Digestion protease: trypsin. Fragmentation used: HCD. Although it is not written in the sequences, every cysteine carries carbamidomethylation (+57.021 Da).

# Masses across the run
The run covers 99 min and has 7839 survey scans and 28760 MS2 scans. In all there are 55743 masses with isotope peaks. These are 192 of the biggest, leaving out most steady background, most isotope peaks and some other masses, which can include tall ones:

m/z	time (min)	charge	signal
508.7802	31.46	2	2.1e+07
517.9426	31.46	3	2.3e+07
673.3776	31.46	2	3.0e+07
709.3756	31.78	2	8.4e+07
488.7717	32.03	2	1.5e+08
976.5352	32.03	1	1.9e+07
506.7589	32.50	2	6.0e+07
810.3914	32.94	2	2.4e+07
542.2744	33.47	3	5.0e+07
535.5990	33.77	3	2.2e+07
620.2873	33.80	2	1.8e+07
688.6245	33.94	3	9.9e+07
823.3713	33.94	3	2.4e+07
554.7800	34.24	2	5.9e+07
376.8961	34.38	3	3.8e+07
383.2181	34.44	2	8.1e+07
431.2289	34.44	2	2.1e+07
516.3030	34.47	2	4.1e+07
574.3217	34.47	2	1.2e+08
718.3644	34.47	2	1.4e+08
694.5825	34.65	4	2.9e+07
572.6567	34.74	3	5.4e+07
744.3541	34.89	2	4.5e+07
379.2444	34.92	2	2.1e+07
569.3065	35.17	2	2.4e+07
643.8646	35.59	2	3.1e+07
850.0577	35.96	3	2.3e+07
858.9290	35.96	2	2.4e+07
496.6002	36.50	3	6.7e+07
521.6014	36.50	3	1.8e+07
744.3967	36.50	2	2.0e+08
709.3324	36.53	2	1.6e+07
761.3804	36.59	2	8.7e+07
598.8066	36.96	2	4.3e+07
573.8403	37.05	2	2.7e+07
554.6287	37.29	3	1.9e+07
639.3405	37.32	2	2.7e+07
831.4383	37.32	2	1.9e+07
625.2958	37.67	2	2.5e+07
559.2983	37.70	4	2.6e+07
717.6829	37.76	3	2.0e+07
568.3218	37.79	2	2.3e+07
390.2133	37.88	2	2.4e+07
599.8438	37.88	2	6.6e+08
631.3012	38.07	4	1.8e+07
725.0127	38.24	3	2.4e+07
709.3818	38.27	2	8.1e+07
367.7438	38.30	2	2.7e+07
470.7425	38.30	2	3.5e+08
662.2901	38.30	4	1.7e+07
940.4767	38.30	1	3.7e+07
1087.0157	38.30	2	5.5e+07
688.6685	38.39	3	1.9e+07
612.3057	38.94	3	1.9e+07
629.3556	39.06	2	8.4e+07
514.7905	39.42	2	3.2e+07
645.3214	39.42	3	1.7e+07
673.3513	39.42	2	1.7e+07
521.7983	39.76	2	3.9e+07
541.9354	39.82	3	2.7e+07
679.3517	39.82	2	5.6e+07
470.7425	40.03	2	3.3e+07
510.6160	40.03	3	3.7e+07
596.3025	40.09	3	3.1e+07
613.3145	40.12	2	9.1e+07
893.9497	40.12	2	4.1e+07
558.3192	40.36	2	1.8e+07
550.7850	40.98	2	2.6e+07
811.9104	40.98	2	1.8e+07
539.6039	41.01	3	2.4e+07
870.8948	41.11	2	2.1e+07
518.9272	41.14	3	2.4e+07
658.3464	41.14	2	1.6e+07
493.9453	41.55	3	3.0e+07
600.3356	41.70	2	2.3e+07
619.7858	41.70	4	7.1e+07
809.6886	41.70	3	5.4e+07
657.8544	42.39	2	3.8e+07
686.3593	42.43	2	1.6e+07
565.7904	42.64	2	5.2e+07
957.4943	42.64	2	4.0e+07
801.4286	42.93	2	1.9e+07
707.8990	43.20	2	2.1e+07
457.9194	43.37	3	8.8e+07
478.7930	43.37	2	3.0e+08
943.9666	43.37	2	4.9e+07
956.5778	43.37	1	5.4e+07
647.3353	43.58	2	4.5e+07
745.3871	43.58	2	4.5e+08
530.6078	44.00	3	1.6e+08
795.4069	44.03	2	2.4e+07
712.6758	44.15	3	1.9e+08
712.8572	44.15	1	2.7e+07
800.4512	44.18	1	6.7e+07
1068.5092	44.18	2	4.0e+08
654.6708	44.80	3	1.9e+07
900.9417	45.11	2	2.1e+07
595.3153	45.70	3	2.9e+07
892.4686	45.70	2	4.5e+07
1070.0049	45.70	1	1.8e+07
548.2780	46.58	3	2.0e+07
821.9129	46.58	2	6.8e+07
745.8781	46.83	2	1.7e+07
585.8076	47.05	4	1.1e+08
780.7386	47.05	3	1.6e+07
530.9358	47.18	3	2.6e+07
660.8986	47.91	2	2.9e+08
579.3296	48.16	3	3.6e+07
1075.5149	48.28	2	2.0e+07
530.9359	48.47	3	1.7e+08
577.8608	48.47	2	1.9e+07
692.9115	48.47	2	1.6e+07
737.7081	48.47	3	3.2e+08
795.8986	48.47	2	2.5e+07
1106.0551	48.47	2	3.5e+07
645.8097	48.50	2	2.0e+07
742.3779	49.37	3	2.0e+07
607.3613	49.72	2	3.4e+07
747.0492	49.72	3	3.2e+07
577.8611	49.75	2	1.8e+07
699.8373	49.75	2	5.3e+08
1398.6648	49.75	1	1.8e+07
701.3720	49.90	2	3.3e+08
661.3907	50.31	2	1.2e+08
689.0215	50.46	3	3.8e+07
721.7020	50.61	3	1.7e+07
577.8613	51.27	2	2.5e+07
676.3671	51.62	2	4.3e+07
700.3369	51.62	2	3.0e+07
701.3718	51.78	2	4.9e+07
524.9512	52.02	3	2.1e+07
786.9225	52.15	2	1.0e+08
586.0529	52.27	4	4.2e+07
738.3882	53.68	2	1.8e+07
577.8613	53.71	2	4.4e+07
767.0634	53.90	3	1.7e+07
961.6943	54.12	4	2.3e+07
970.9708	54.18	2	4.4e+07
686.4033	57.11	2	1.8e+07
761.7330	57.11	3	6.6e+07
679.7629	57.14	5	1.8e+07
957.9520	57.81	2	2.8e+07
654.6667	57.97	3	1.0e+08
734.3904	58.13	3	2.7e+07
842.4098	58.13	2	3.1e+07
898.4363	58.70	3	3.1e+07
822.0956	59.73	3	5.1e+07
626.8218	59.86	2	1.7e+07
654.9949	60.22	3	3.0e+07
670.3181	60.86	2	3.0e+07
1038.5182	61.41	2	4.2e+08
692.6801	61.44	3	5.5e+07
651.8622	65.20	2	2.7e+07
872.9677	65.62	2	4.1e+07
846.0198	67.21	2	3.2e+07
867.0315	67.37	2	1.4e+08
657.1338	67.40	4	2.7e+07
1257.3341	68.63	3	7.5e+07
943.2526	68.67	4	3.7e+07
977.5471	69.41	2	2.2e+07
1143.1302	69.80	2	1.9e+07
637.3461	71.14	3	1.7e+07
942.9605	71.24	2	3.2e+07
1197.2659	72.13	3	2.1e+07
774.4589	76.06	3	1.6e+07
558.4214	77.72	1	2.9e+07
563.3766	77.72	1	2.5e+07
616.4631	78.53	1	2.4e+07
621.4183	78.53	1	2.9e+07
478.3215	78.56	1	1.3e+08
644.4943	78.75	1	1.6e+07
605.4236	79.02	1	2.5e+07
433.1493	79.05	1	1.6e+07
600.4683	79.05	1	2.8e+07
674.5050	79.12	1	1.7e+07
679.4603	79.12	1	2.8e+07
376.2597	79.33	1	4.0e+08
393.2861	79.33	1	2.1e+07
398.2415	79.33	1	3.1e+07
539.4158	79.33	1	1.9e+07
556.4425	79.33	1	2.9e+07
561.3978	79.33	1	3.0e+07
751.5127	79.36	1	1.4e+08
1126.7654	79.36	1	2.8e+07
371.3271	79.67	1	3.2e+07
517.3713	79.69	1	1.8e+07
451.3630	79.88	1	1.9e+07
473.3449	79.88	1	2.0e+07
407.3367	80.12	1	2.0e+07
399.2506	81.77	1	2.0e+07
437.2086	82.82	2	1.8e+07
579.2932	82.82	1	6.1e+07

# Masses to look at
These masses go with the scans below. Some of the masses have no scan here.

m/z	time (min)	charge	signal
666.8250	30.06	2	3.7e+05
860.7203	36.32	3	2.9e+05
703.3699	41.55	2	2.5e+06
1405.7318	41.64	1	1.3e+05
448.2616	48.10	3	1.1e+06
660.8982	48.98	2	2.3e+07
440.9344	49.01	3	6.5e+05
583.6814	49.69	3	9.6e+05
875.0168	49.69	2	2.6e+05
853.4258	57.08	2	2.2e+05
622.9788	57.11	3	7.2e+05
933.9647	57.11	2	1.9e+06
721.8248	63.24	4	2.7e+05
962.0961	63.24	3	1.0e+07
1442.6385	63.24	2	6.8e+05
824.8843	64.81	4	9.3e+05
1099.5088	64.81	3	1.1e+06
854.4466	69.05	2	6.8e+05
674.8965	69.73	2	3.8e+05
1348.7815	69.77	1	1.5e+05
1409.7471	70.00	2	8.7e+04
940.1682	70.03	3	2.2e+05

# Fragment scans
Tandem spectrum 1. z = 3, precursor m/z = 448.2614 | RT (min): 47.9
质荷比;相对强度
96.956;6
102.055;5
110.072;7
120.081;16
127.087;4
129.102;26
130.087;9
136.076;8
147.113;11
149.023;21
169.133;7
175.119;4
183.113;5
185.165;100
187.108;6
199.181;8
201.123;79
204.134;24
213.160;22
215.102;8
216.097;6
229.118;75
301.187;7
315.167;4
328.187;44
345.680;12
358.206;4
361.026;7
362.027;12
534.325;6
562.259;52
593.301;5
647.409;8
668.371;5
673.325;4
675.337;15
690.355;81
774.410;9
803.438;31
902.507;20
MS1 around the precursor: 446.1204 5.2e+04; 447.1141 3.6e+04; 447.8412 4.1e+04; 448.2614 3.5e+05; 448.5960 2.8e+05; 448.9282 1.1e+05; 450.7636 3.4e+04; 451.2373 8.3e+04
Peptide matches: none found

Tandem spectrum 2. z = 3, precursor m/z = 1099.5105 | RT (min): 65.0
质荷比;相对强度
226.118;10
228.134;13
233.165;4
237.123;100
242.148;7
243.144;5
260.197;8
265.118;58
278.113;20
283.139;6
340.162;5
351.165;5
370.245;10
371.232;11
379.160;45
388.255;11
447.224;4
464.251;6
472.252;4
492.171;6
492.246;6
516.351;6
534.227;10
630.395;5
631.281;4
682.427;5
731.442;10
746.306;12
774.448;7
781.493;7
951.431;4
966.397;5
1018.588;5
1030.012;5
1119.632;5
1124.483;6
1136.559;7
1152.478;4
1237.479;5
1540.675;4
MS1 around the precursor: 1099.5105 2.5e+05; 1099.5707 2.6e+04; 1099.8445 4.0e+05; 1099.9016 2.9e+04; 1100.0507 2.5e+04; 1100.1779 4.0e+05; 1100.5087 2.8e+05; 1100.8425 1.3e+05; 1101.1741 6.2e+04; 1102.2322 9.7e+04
Peptide matches: not identified

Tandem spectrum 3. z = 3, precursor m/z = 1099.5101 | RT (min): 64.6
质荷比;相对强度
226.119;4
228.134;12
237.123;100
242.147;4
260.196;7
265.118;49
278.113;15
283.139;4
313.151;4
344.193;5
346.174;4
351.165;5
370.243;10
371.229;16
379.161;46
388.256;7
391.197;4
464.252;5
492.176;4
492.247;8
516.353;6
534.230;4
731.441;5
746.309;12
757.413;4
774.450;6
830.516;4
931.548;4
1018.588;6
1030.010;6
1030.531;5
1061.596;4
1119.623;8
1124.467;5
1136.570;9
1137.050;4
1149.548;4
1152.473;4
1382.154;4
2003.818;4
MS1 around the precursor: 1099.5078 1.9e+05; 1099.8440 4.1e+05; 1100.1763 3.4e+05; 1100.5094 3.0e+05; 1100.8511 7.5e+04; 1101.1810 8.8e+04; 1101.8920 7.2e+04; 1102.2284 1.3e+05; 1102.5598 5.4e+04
Peptide matches: no peptide assigned

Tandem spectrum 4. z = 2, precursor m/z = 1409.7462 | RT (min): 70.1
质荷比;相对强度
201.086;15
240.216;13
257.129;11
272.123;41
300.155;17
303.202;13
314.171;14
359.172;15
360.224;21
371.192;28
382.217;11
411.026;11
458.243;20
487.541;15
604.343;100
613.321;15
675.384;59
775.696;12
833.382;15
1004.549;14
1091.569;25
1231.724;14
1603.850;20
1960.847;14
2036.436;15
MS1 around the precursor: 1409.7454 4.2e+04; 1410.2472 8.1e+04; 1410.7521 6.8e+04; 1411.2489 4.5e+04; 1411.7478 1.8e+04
Peptide matches:
1. VAEALEYGLVGINEGVISTEVAPFGGVK [90%]
Identified fragments: 201.086 AE internal; 272.123 AEA internal; 300.155 b3; 303.202 y3; 314.171 EAL internal; 359.172 PFGG internal; 360.224 y4; 371.192 b4; 604.343 y6; 613.321 b6; 675.384 y7; 1004.549 y10; 1091.569 y11; 1603.850 y16

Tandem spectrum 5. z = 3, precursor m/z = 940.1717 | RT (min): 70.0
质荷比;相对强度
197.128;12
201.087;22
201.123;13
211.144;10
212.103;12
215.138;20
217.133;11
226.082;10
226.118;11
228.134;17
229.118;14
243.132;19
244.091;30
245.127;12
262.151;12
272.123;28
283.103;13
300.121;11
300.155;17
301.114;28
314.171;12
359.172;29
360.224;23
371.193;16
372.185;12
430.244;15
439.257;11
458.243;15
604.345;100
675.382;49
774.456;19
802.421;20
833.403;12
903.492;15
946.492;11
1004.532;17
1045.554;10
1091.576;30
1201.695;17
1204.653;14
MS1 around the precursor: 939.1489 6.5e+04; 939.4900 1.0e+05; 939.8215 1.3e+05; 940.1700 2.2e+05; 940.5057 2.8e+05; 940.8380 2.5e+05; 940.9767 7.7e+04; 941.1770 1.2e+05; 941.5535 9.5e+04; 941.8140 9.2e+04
Same neutral mass as scan 4, in a different charge state and at about the same time. The peaks in common include scan 4's b3, b4, y4, y6, y7, y10 and y11.
Peptide matches:
1. VAEALEYGLVGINEGVISTEVAPFGGVK [99%]
Identified fragments: 201.087 AE internal; 201.123 IS internal; 215.138 LE-CO internal; 217.133 PF-CO internal; 226.082 NE-H2O internal; 228.134 IN internal; 229.118 EV internal; 243.132 LE internal; 244.091 NE internal; 245.127 PF internal; 272.123 AEA internal; 283.103 NEG-H2O internal; 300.155 b3; 301.114 NEG internal; 314.171 EAL internal; 359.172 PFGG internal; 360.224 y4; 371.193 b4; 458.243 PFGGV internal; 604.345 y6; 675.382 y7; 774.456 y8; 802.421 y16(2+); 833.403 b8; 903.492 y9; 946.492 b9; 1004.532 y10; 1045.554 b10; 1091.576 y11; 1204.653 y12

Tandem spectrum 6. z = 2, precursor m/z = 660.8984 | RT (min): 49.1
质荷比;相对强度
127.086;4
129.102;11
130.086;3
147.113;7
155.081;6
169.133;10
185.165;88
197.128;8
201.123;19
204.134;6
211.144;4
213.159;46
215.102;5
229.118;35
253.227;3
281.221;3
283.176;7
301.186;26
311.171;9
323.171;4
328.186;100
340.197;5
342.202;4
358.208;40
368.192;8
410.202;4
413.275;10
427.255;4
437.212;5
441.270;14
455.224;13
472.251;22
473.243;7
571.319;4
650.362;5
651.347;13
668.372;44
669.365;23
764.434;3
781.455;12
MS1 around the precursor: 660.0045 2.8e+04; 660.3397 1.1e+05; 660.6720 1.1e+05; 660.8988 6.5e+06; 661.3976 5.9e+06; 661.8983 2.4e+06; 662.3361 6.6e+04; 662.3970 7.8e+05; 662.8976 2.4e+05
Peptide matches:
1. LVDLVIPVNGPGK [99%]
Identified fragments: 127.086 GP-CO internal; 129.102 y1-H2O; 130.086 y1-NH3; 147.113 y1; 155.081 GP internal; 169.133 PV-CO internal; 185.165 a2; 197.128 PV internal; 201.123 DL-CO internal; 204.134 y2; 211.144 IP internal; 213.159 b2; 215.102 VD internal; 229.118 DL internal; 283.176 y3-H2O; 301.186 y3; 311.171 PVN internal; 328.186 b3; 340.197 y4-H2O; 358.208 y4; 368.192 PVNG internal; 413.275 a4; 427.255 VDLV internal; 441.270 b4; 455.224 y5-NH3; 472.251 y5; 571.319 y6; 651.347 y7-NH3; 668.372 y7; 764.434 y8-NH3; 781.455 y8

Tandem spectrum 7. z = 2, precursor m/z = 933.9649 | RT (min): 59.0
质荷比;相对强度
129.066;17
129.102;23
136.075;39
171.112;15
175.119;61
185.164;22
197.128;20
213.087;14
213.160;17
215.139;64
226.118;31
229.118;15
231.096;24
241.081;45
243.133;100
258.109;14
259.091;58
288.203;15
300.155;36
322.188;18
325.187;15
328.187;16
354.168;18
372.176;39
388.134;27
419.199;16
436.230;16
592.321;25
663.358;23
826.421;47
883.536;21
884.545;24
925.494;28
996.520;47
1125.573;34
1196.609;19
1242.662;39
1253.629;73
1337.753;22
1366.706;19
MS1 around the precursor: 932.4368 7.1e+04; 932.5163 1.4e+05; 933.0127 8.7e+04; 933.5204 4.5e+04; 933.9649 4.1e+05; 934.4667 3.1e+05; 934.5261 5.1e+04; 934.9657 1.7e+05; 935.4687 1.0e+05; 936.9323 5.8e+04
Peptide matches:
1. IEEELGAEAVYAGVNFR [99%]
Identified fragments: 129.066 GA internal; 136.075 Imm-Y; 171.112 LG internal; 175.119 y1; 215.139 a2; 231.096 EE-CO internal; 241.081 EE-H2O internal; 243.133 b2; 258.109 GAE internal; 259.091 EE internal; 300.155 ELG internal; 322.188 y2; 354.168 b3-H2O; 372.176 b3; 388.134 EEE internal; 419.199 y3-NH3; 436.230 y3; 592.321 y5; 663.358 y6; 826.421 y7; 925.494 y8; 996.520 y9; 1125.573 y10; 1196.609 y11; 1253.629 y12; 1366.706 y13

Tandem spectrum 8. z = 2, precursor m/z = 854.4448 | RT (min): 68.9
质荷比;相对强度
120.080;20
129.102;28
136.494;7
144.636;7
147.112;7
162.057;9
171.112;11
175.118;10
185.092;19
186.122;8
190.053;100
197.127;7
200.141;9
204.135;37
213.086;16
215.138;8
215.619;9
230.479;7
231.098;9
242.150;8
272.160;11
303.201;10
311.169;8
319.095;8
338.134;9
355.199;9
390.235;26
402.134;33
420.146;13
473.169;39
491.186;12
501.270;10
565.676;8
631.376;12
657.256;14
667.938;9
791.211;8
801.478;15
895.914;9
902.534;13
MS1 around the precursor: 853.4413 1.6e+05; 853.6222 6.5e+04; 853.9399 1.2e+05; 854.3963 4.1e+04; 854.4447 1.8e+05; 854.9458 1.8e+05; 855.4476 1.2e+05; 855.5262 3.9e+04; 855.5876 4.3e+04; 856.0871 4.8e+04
Peptide matches:
1. [Acetyl]-M[Oxidation]ETATTLTGLLQSVGK [99%]
Identified fragments: 129.102 y1-H2O; 147.112 y1; 162.057 a1; 171.112 GL internal; 186.122 y2-H2O; 190.053 b1; 197.127 TL-H2O internal; 204.135 y2; 213.086 ET-H2O internal; 215.138 TL internal; 231.098 ET internal; 242.150 LQ internal; 272.160 LTG internal; 303.201 y3; 319.095 b2; 390.235 y4; 402.134 b3-H2O; 420.146 b3; 473.169 b4-H2O; 491.186 b4; 501.270 y5-NH3; 631.376 y6; 801.478 y8; 902.534 y9

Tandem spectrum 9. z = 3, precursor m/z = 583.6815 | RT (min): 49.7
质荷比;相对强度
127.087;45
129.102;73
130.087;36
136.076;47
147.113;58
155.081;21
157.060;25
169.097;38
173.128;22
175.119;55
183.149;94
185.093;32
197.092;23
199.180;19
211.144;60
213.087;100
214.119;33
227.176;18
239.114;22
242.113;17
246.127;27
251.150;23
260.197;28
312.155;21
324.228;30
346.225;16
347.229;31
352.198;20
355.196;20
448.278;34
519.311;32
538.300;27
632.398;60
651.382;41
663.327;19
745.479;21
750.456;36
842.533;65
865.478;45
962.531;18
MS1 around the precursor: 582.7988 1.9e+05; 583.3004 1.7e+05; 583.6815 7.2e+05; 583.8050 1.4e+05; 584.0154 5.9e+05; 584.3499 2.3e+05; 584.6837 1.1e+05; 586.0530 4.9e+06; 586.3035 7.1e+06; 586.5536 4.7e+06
Peptide matches:
1. VNTQTHLLPILATSLK [99%]
Identified fragments: 129.102 y1-H2O; 130.087 y1-NH3; 147.113 y1; 197.092 b2-NH3; 214.119 b2; 260.197 y2; 324.228 LLP internal; 347.229 y3; 352.198 THL internal; 448.278 y4; 519.311 y5; 632.398 y6; 651.382 b12(2+); 663.327 b6-H2O; 745.479 y7; 842.533 y8

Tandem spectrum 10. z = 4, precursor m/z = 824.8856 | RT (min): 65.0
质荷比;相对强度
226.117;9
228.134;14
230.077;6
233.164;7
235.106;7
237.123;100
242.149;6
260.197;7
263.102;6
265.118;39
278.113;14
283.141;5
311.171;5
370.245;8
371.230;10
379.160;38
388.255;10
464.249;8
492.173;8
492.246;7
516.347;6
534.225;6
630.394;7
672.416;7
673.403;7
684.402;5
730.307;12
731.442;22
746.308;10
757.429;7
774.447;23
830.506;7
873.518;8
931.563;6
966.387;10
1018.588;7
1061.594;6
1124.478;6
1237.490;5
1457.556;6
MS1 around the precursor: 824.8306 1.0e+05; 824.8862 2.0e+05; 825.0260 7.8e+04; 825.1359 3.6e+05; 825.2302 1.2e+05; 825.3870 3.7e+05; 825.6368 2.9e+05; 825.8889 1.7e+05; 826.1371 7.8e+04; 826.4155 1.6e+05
Peptide matches: unassigned

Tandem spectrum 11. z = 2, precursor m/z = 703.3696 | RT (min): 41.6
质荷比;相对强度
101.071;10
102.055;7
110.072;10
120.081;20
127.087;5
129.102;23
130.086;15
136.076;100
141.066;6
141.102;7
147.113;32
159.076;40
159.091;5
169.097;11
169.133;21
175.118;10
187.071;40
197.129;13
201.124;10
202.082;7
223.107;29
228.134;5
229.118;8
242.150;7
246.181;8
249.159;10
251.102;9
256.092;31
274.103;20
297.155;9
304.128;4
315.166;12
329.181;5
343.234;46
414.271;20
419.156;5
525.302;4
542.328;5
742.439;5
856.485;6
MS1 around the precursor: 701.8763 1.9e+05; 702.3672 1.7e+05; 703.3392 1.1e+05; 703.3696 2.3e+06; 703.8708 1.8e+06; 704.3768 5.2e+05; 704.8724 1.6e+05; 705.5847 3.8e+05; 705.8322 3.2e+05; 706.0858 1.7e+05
Peptide matches:
1. DASYLNSLQAPVK [99%]
Identified fragments: 101.071 Imm-Q; 129.102 y1-H2O; 130.086 y1-NH3; 136.076 Imm-Y; 141.102 AP-CO internal; 147.113 y1; 159.076 a2; 169.097 AP internal; 169.133 PV-CO internal; 187.071 b2; 197.129 PV internal; 201.124 SL internal; 202.082 NS internal; 223.107 SY-CO internal; 228.134 LN internal; 242.150 LQ internal; 246.181 y2; 251.102 SY internal; 256.092 b3-H2O; 274.103 b3; 297.155 QAP internal; 315.166 LNS internal; 329.181 SLQ internal; 343.234 y3; 414.271 y4; 419.156 b4-H2O; 525.302 y5-NH3; 542.328 y5; 742.439 y7; 856.485 y8

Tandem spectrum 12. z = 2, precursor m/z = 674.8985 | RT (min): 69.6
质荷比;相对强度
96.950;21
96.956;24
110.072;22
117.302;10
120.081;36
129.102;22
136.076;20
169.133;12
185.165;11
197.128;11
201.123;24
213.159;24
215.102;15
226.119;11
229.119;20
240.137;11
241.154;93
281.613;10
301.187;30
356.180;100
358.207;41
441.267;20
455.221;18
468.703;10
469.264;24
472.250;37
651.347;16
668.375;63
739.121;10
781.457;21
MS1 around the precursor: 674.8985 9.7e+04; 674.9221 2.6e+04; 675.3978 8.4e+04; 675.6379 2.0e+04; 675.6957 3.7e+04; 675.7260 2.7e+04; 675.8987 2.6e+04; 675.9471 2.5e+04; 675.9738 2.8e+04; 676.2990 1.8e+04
Relative to scan 6, this peptide measures about 28.00 Da heavier. The peaks in common include scan 6's y3, y4, y5, y7 and y8. Moved by the same mass: scan 6's b2 to 241.154, b3 to 356.180, b4 to 469.264.
Peptide matches:
1. [Formyl]-LVDLVIPVNGPGK [85%]
Identified fragments: 129.102 y1-H2O; 169.133 PV-CO internal; 197.128 PV internal; 201.123 DL-CO internal; 213.159 a2; 215.102 VD internal; 229.119 DL internal; 241.154 b2; 301.187 y3; 356.180 b3; 358.207 y4; 441.267 a4; 455.221 y5-NH3; 469.264 b4; 472.250 y5; 651.347 y7-NH3; 668.375 y7; 781.457 y8

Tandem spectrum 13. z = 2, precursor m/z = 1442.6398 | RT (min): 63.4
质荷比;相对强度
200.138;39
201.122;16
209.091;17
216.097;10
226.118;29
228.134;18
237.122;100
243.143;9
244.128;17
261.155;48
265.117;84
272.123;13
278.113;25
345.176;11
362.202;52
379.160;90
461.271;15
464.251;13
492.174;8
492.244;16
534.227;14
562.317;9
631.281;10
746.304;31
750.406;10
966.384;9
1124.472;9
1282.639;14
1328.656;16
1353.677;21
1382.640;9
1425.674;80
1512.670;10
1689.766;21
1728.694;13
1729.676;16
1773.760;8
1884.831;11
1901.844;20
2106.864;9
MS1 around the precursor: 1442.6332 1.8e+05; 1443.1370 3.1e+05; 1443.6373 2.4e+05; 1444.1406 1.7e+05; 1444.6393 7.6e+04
Peptide matches:
1. TYNIFDNDPDFRDDYGWTSTVTNK [90%]
Identified fragments: 200.138 NI-CO internal; 201.122 TV internal; 216.097 TN internal; 228.134 NI internal; 237.122 a2; 243.143 y2-H2O; 244.128 y2-NH3; 261.155 y2; 265.117 b2; 278.113 YN internal; 345.176 y3-NH3; 362.202 y3; 379.160 b3; 461.271 y4; 464.251 a4; 492.174 FDND internal; 492.244 b4; 534.227 DFRD internal; 562.317 y5; 631.281 PDFRD internal; 746.304 PDFRDD internal; 750.406 y7; 966.384 b8-NH3; 1689.766 y14; 1728.694 b14; 1884.831 y16-NH3; 1901.844 y16

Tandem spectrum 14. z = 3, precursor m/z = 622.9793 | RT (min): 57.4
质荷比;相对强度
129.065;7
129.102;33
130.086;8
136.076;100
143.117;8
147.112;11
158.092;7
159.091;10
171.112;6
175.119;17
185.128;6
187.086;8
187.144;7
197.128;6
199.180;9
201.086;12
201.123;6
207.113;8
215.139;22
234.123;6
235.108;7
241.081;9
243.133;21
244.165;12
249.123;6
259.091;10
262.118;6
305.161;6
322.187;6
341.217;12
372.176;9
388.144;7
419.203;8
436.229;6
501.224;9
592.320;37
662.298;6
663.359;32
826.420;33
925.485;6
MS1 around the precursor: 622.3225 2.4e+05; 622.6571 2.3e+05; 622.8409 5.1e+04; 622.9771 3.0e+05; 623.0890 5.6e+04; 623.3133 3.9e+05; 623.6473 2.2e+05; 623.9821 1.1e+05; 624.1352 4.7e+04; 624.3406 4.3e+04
Same neutral mass as scan 7, in a different charge state, but 2 min earlier. Shared peaks include that scan's b3, y1, y2, y3, y5, y6, y7 and y8.
Peptide matches:
1. IEEELGAEAVYAGVNFR [99%]
Identified fragments: 129.065 GA internal; 136.076 Imm-Y; 143.117 LG-CO internal; 158.092 y1-NH3; 171.112 LG internal; 175.119 y1; 201.086 AE internal; 207.113 YA-CO internal; 215.139 a2; 234.123 NF-CO internal; 235.108 YA internal; 241.081 EE-H2O internal; 243.133 b2; 259.091 EE internal; 262.118 NF internal; 305.161 y2-NH3; 322.187 y2; 372.176 b3; 419.203 y3-NH3; 436.229 y3; 501.224 b4; 592.320 y5; 663.359 y6; 826.420 y7; 925.485 y8

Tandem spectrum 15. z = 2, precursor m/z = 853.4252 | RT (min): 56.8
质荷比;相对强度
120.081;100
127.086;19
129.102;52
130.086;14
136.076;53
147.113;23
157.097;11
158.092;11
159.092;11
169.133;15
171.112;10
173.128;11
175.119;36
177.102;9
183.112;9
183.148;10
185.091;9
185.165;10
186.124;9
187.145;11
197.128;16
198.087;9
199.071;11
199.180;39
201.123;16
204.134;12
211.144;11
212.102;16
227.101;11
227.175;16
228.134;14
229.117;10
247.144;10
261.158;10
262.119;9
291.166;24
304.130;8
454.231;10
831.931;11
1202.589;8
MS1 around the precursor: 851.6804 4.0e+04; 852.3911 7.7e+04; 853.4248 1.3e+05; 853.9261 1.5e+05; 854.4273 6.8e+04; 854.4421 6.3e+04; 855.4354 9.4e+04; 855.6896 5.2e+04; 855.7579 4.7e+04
Peptide matches:
1. LLSSFNESFNLYSGK [90%]
Identified fragments: 120.081 Imm-F; 129.102 y1-H2O; 130.086 y1-NH3; 136.076 Imm-Y; 147.113 y1; 173.128 LS-CO internal; 183.112 LS-H2O internal; 186.124 y2-H2O; 199.180 a2; 201.123 LS internal; 204.134 y2; 227.175 b2; 228.134 NL internal; 262.119 FN internal; 291.166 y3; 454.231 y4

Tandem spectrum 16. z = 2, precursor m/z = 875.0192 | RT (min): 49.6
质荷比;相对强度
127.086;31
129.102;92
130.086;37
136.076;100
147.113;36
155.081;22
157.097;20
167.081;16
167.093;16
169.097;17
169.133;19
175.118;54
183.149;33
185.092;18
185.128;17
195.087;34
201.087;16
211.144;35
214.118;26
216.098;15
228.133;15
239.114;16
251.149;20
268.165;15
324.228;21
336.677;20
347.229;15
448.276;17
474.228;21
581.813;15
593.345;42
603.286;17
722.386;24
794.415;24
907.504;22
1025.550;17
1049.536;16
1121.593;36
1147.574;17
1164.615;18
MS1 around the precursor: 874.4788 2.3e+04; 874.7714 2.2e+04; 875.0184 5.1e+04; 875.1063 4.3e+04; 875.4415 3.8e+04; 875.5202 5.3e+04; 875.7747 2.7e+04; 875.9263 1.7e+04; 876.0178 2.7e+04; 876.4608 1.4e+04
The same neutral mass as scan 9, in a different charge state and at about the same time. Shared peaks include that scan's b2, y1, y3 and y4.
Peptide matches:
1. VNTQTHLLPILATSLK [90%]
Identified fragments: 129.102 y1-H2O; 130.086 y1-NH3; 147.113 y1; 214.118 b2; 347.229 y3; 448.276 y4; 794.415 b7; 907.504 b8

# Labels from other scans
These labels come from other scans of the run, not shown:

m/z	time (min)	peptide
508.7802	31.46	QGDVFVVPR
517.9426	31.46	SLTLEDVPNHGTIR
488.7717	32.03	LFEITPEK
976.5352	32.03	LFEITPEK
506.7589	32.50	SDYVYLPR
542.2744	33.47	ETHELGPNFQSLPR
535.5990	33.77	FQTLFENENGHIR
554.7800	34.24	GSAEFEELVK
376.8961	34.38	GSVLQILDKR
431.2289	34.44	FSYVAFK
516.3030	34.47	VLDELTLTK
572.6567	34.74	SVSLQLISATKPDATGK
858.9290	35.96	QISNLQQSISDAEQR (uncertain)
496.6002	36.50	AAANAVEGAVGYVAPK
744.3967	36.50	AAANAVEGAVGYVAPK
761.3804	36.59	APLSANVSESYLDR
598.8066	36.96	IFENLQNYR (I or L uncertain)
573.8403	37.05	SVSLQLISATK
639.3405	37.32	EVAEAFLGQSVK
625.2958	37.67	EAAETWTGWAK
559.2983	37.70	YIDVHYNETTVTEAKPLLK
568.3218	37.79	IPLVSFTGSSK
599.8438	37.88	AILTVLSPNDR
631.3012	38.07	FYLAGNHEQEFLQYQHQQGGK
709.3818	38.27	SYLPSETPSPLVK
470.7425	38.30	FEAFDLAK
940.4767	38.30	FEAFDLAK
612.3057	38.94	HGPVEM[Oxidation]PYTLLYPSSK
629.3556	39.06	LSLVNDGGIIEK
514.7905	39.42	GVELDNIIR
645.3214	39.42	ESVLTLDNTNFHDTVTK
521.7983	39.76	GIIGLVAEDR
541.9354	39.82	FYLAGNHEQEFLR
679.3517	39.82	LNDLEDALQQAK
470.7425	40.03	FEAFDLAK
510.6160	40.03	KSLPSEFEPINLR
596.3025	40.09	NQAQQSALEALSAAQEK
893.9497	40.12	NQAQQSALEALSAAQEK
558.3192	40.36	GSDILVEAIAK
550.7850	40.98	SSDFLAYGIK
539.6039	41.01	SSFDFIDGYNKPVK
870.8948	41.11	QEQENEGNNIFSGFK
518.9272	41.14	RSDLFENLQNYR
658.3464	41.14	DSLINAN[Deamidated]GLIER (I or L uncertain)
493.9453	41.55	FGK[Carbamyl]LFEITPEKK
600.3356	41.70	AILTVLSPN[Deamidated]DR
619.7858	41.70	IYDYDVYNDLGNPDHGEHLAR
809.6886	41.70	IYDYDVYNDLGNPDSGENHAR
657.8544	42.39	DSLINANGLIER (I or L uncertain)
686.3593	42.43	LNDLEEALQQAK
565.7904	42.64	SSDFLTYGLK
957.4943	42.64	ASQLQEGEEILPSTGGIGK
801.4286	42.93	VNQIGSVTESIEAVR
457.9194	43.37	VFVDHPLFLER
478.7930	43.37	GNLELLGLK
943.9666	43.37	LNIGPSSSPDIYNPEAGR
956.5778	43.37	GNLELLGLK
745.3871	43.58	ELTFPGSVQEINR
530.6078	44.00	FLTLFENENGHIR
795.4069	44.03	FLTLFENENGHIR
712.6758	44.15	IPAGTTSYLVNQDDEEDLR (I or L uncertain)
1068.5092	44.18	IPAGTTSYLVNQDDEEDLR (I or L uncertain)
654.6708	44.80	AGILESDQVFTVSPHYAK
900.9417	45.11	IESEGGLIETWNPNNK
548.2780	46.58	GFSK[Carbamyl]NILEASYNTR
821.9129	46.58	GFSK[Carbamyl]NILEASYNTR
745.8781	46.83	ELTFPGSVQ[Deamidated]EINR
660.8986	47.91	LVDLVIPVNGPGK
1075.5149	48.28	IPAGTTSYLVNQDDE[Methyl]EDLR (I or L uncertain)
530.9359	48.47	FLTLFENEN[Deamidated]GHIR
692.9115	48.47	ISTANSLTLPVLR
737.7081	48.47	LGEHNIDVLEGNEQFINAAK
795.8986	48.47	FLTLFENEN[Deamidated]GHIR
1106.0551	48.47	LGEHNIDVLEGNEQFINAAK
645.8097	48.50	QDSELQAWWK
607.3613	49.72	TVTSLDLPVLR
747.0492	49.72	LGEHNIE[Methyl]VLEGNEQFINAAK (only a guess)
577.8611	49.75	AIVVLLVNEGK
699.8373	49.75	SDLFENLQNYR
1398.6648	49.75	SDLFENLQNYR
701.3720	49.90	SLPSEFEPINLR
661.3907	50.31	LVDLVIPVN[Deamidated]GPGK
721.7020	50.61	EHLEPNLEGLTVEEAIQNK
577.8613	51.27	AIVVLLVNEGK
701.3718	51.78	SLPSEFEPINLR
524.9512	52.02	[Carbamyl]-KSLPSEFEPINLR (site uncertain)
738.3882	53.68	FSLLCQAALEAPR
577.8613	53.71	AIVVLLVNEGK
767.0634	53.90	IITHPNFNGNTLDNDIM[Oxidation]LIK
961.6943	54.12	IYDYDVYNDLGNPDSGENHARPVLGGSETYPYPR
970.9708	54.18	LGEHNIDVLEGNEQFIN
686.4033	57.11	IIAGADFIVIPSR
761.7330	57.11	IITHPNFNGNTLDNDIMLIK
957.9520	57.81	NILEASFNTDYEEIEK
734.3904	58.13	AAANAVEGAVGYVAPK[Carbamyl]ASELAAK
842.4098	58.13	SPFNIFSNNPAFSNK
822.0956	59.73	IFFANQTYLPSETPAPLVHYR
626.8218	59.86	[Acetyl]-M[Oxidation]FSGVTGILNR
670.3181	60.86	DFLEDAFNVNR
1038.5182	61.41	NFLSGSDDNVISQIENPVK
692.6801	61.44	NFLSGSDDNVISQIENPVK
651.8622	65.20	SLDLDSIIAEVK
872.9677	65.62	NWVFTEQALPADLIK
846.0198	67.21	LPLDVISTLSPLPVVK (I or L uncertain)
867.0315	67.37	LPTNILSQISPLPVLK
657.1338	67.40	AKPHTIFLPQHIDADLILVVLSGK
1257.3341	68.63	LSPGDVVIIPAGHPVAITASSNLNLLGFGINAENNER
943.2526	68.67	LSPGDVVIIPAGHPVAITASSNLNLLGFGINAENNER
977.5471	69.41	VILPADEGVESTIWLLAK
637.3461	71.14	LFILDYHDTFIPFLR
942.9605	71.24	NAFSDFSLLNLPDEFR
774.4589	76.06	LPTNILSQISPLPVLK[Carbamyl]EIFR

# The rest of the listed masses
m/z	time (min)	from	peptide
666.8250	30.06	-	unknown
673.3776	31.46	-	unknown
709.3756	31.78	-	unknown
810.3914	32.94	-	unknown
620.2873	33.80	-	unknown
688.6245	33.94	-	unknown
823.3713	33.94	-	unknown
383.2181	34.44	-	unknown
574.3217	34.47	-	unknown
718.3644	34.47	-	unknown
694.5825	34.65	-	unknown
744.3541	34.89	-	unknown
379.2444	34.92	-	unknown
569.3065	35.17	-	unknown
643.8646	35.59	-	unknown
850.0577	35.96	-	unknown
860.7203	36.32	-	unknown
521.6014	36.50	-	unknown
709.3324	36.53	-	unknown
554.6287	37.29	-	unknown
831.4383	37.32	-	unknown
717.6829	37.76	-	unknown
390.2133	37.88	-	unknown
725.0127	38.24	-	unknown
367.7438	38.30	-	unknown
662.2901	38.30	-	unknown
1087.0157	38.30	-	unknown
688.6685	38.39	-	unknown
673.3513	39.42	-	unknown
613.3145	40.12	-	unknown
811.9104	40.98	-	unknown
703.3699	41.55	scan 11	DASYLNSLQAPVK
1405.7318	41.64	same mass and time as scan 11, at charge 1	DASYLNSLQAPVK
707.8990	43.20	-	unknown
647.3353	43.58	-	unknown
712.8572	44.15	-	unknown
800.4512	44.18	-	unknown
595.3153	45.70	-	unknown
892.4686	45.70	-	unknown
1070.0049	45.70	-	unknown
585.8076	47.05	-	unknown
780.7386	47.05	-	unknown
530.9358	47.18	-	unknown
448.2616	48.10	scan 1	unknown
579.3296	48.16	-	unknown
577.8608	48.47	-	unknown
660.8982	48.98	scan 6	LVDLVIPVNGPGK
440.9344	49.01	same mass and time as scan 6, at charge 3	LVDLVIPVNGPGK
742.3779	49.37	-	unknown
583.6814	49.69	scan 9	VNTQTHLLPILATSLK
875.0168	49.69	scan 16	VNTQTHLLPILATSLK
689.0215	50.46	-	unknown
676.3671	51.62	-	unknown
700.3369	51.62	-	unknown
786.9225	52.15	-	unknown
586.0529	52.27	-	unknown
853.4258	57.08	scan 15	LLSSFNESFNLYSGK
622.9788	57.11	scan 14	IEEELGAEAVYAGVNFR
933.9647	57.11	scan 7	IEEELGAEAVYAGVNFR
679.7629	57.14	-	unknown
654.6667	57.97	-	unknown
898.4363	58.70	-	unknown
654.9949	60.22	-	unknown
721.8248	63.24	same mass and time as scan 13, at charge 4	TYNIFDNDPDFRDDYGWTSTVTNK
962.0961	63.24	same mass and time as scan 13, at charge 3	TYNIFDNDPDFRDDYGWTSTVTNK
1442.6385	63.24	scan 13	TYNIFDNDPDFRDDYGWTSTVTNK
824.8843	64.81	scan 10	unknown
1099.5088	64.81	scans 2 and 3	unknown
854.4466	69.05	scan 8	[Acetyl]-M[Oxidation]ETATTLTGLLQSVGK
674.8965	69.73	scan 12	[Formyl]-LVDLVIPVNGPGK
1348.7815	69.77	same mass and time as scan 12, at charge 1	[Formyl]-LVDLVIPVNGPGK
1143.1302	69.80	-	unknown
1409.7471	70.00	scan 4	VAEALEYGLVGINEGVISTEVAPFGGVK
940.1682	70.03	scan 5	VAEALEYGLVGINEGVISTEVAPFGGVK
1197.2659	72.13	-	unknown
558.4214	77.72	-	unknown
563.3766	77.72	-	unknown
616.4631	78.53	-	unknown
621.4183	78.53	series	probably a PEG-type polymer or detergent, in a series with steps of C2H4O
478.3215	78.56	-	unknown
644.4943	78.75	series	probably a PEG-type polymer or detergent, in a series with steps of C2H4O
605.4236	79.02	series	probably a PEG-type polymer or detergent, in a series with steps of C2H4O
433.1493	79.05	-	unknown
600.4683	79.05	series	probably a PEG-type polymer or detergent, in a series with steps of C2H4O
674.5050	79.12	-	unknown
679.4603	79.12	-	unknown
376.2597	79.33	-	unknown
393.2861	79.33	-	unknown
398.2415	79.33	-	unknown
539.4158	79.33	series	probably a PEG-type polymer or detergent, in a series with steps of C2H4O
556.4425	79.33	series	probably a PEG-type polymer or detergent, in a series with steps of C2H4O
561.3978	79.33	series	probably a PEG-type polymer or detergent, in a series with steps of C2H4O
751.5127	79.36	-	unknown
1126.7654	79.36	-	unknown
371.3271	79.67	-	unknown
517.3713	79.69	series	probably a PEG-type polymer or detergent, in a series with steps of C2H4O
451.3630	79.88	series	probably a PEG-type polymer or detergent, in a series with steps of C2H4O
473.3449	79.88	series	probably a PEG-type polymer or detergent, in a series with steps of C2H4O
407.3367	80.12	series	probably a PEG-type polymer or detergent, in a series with steps of C2H4O
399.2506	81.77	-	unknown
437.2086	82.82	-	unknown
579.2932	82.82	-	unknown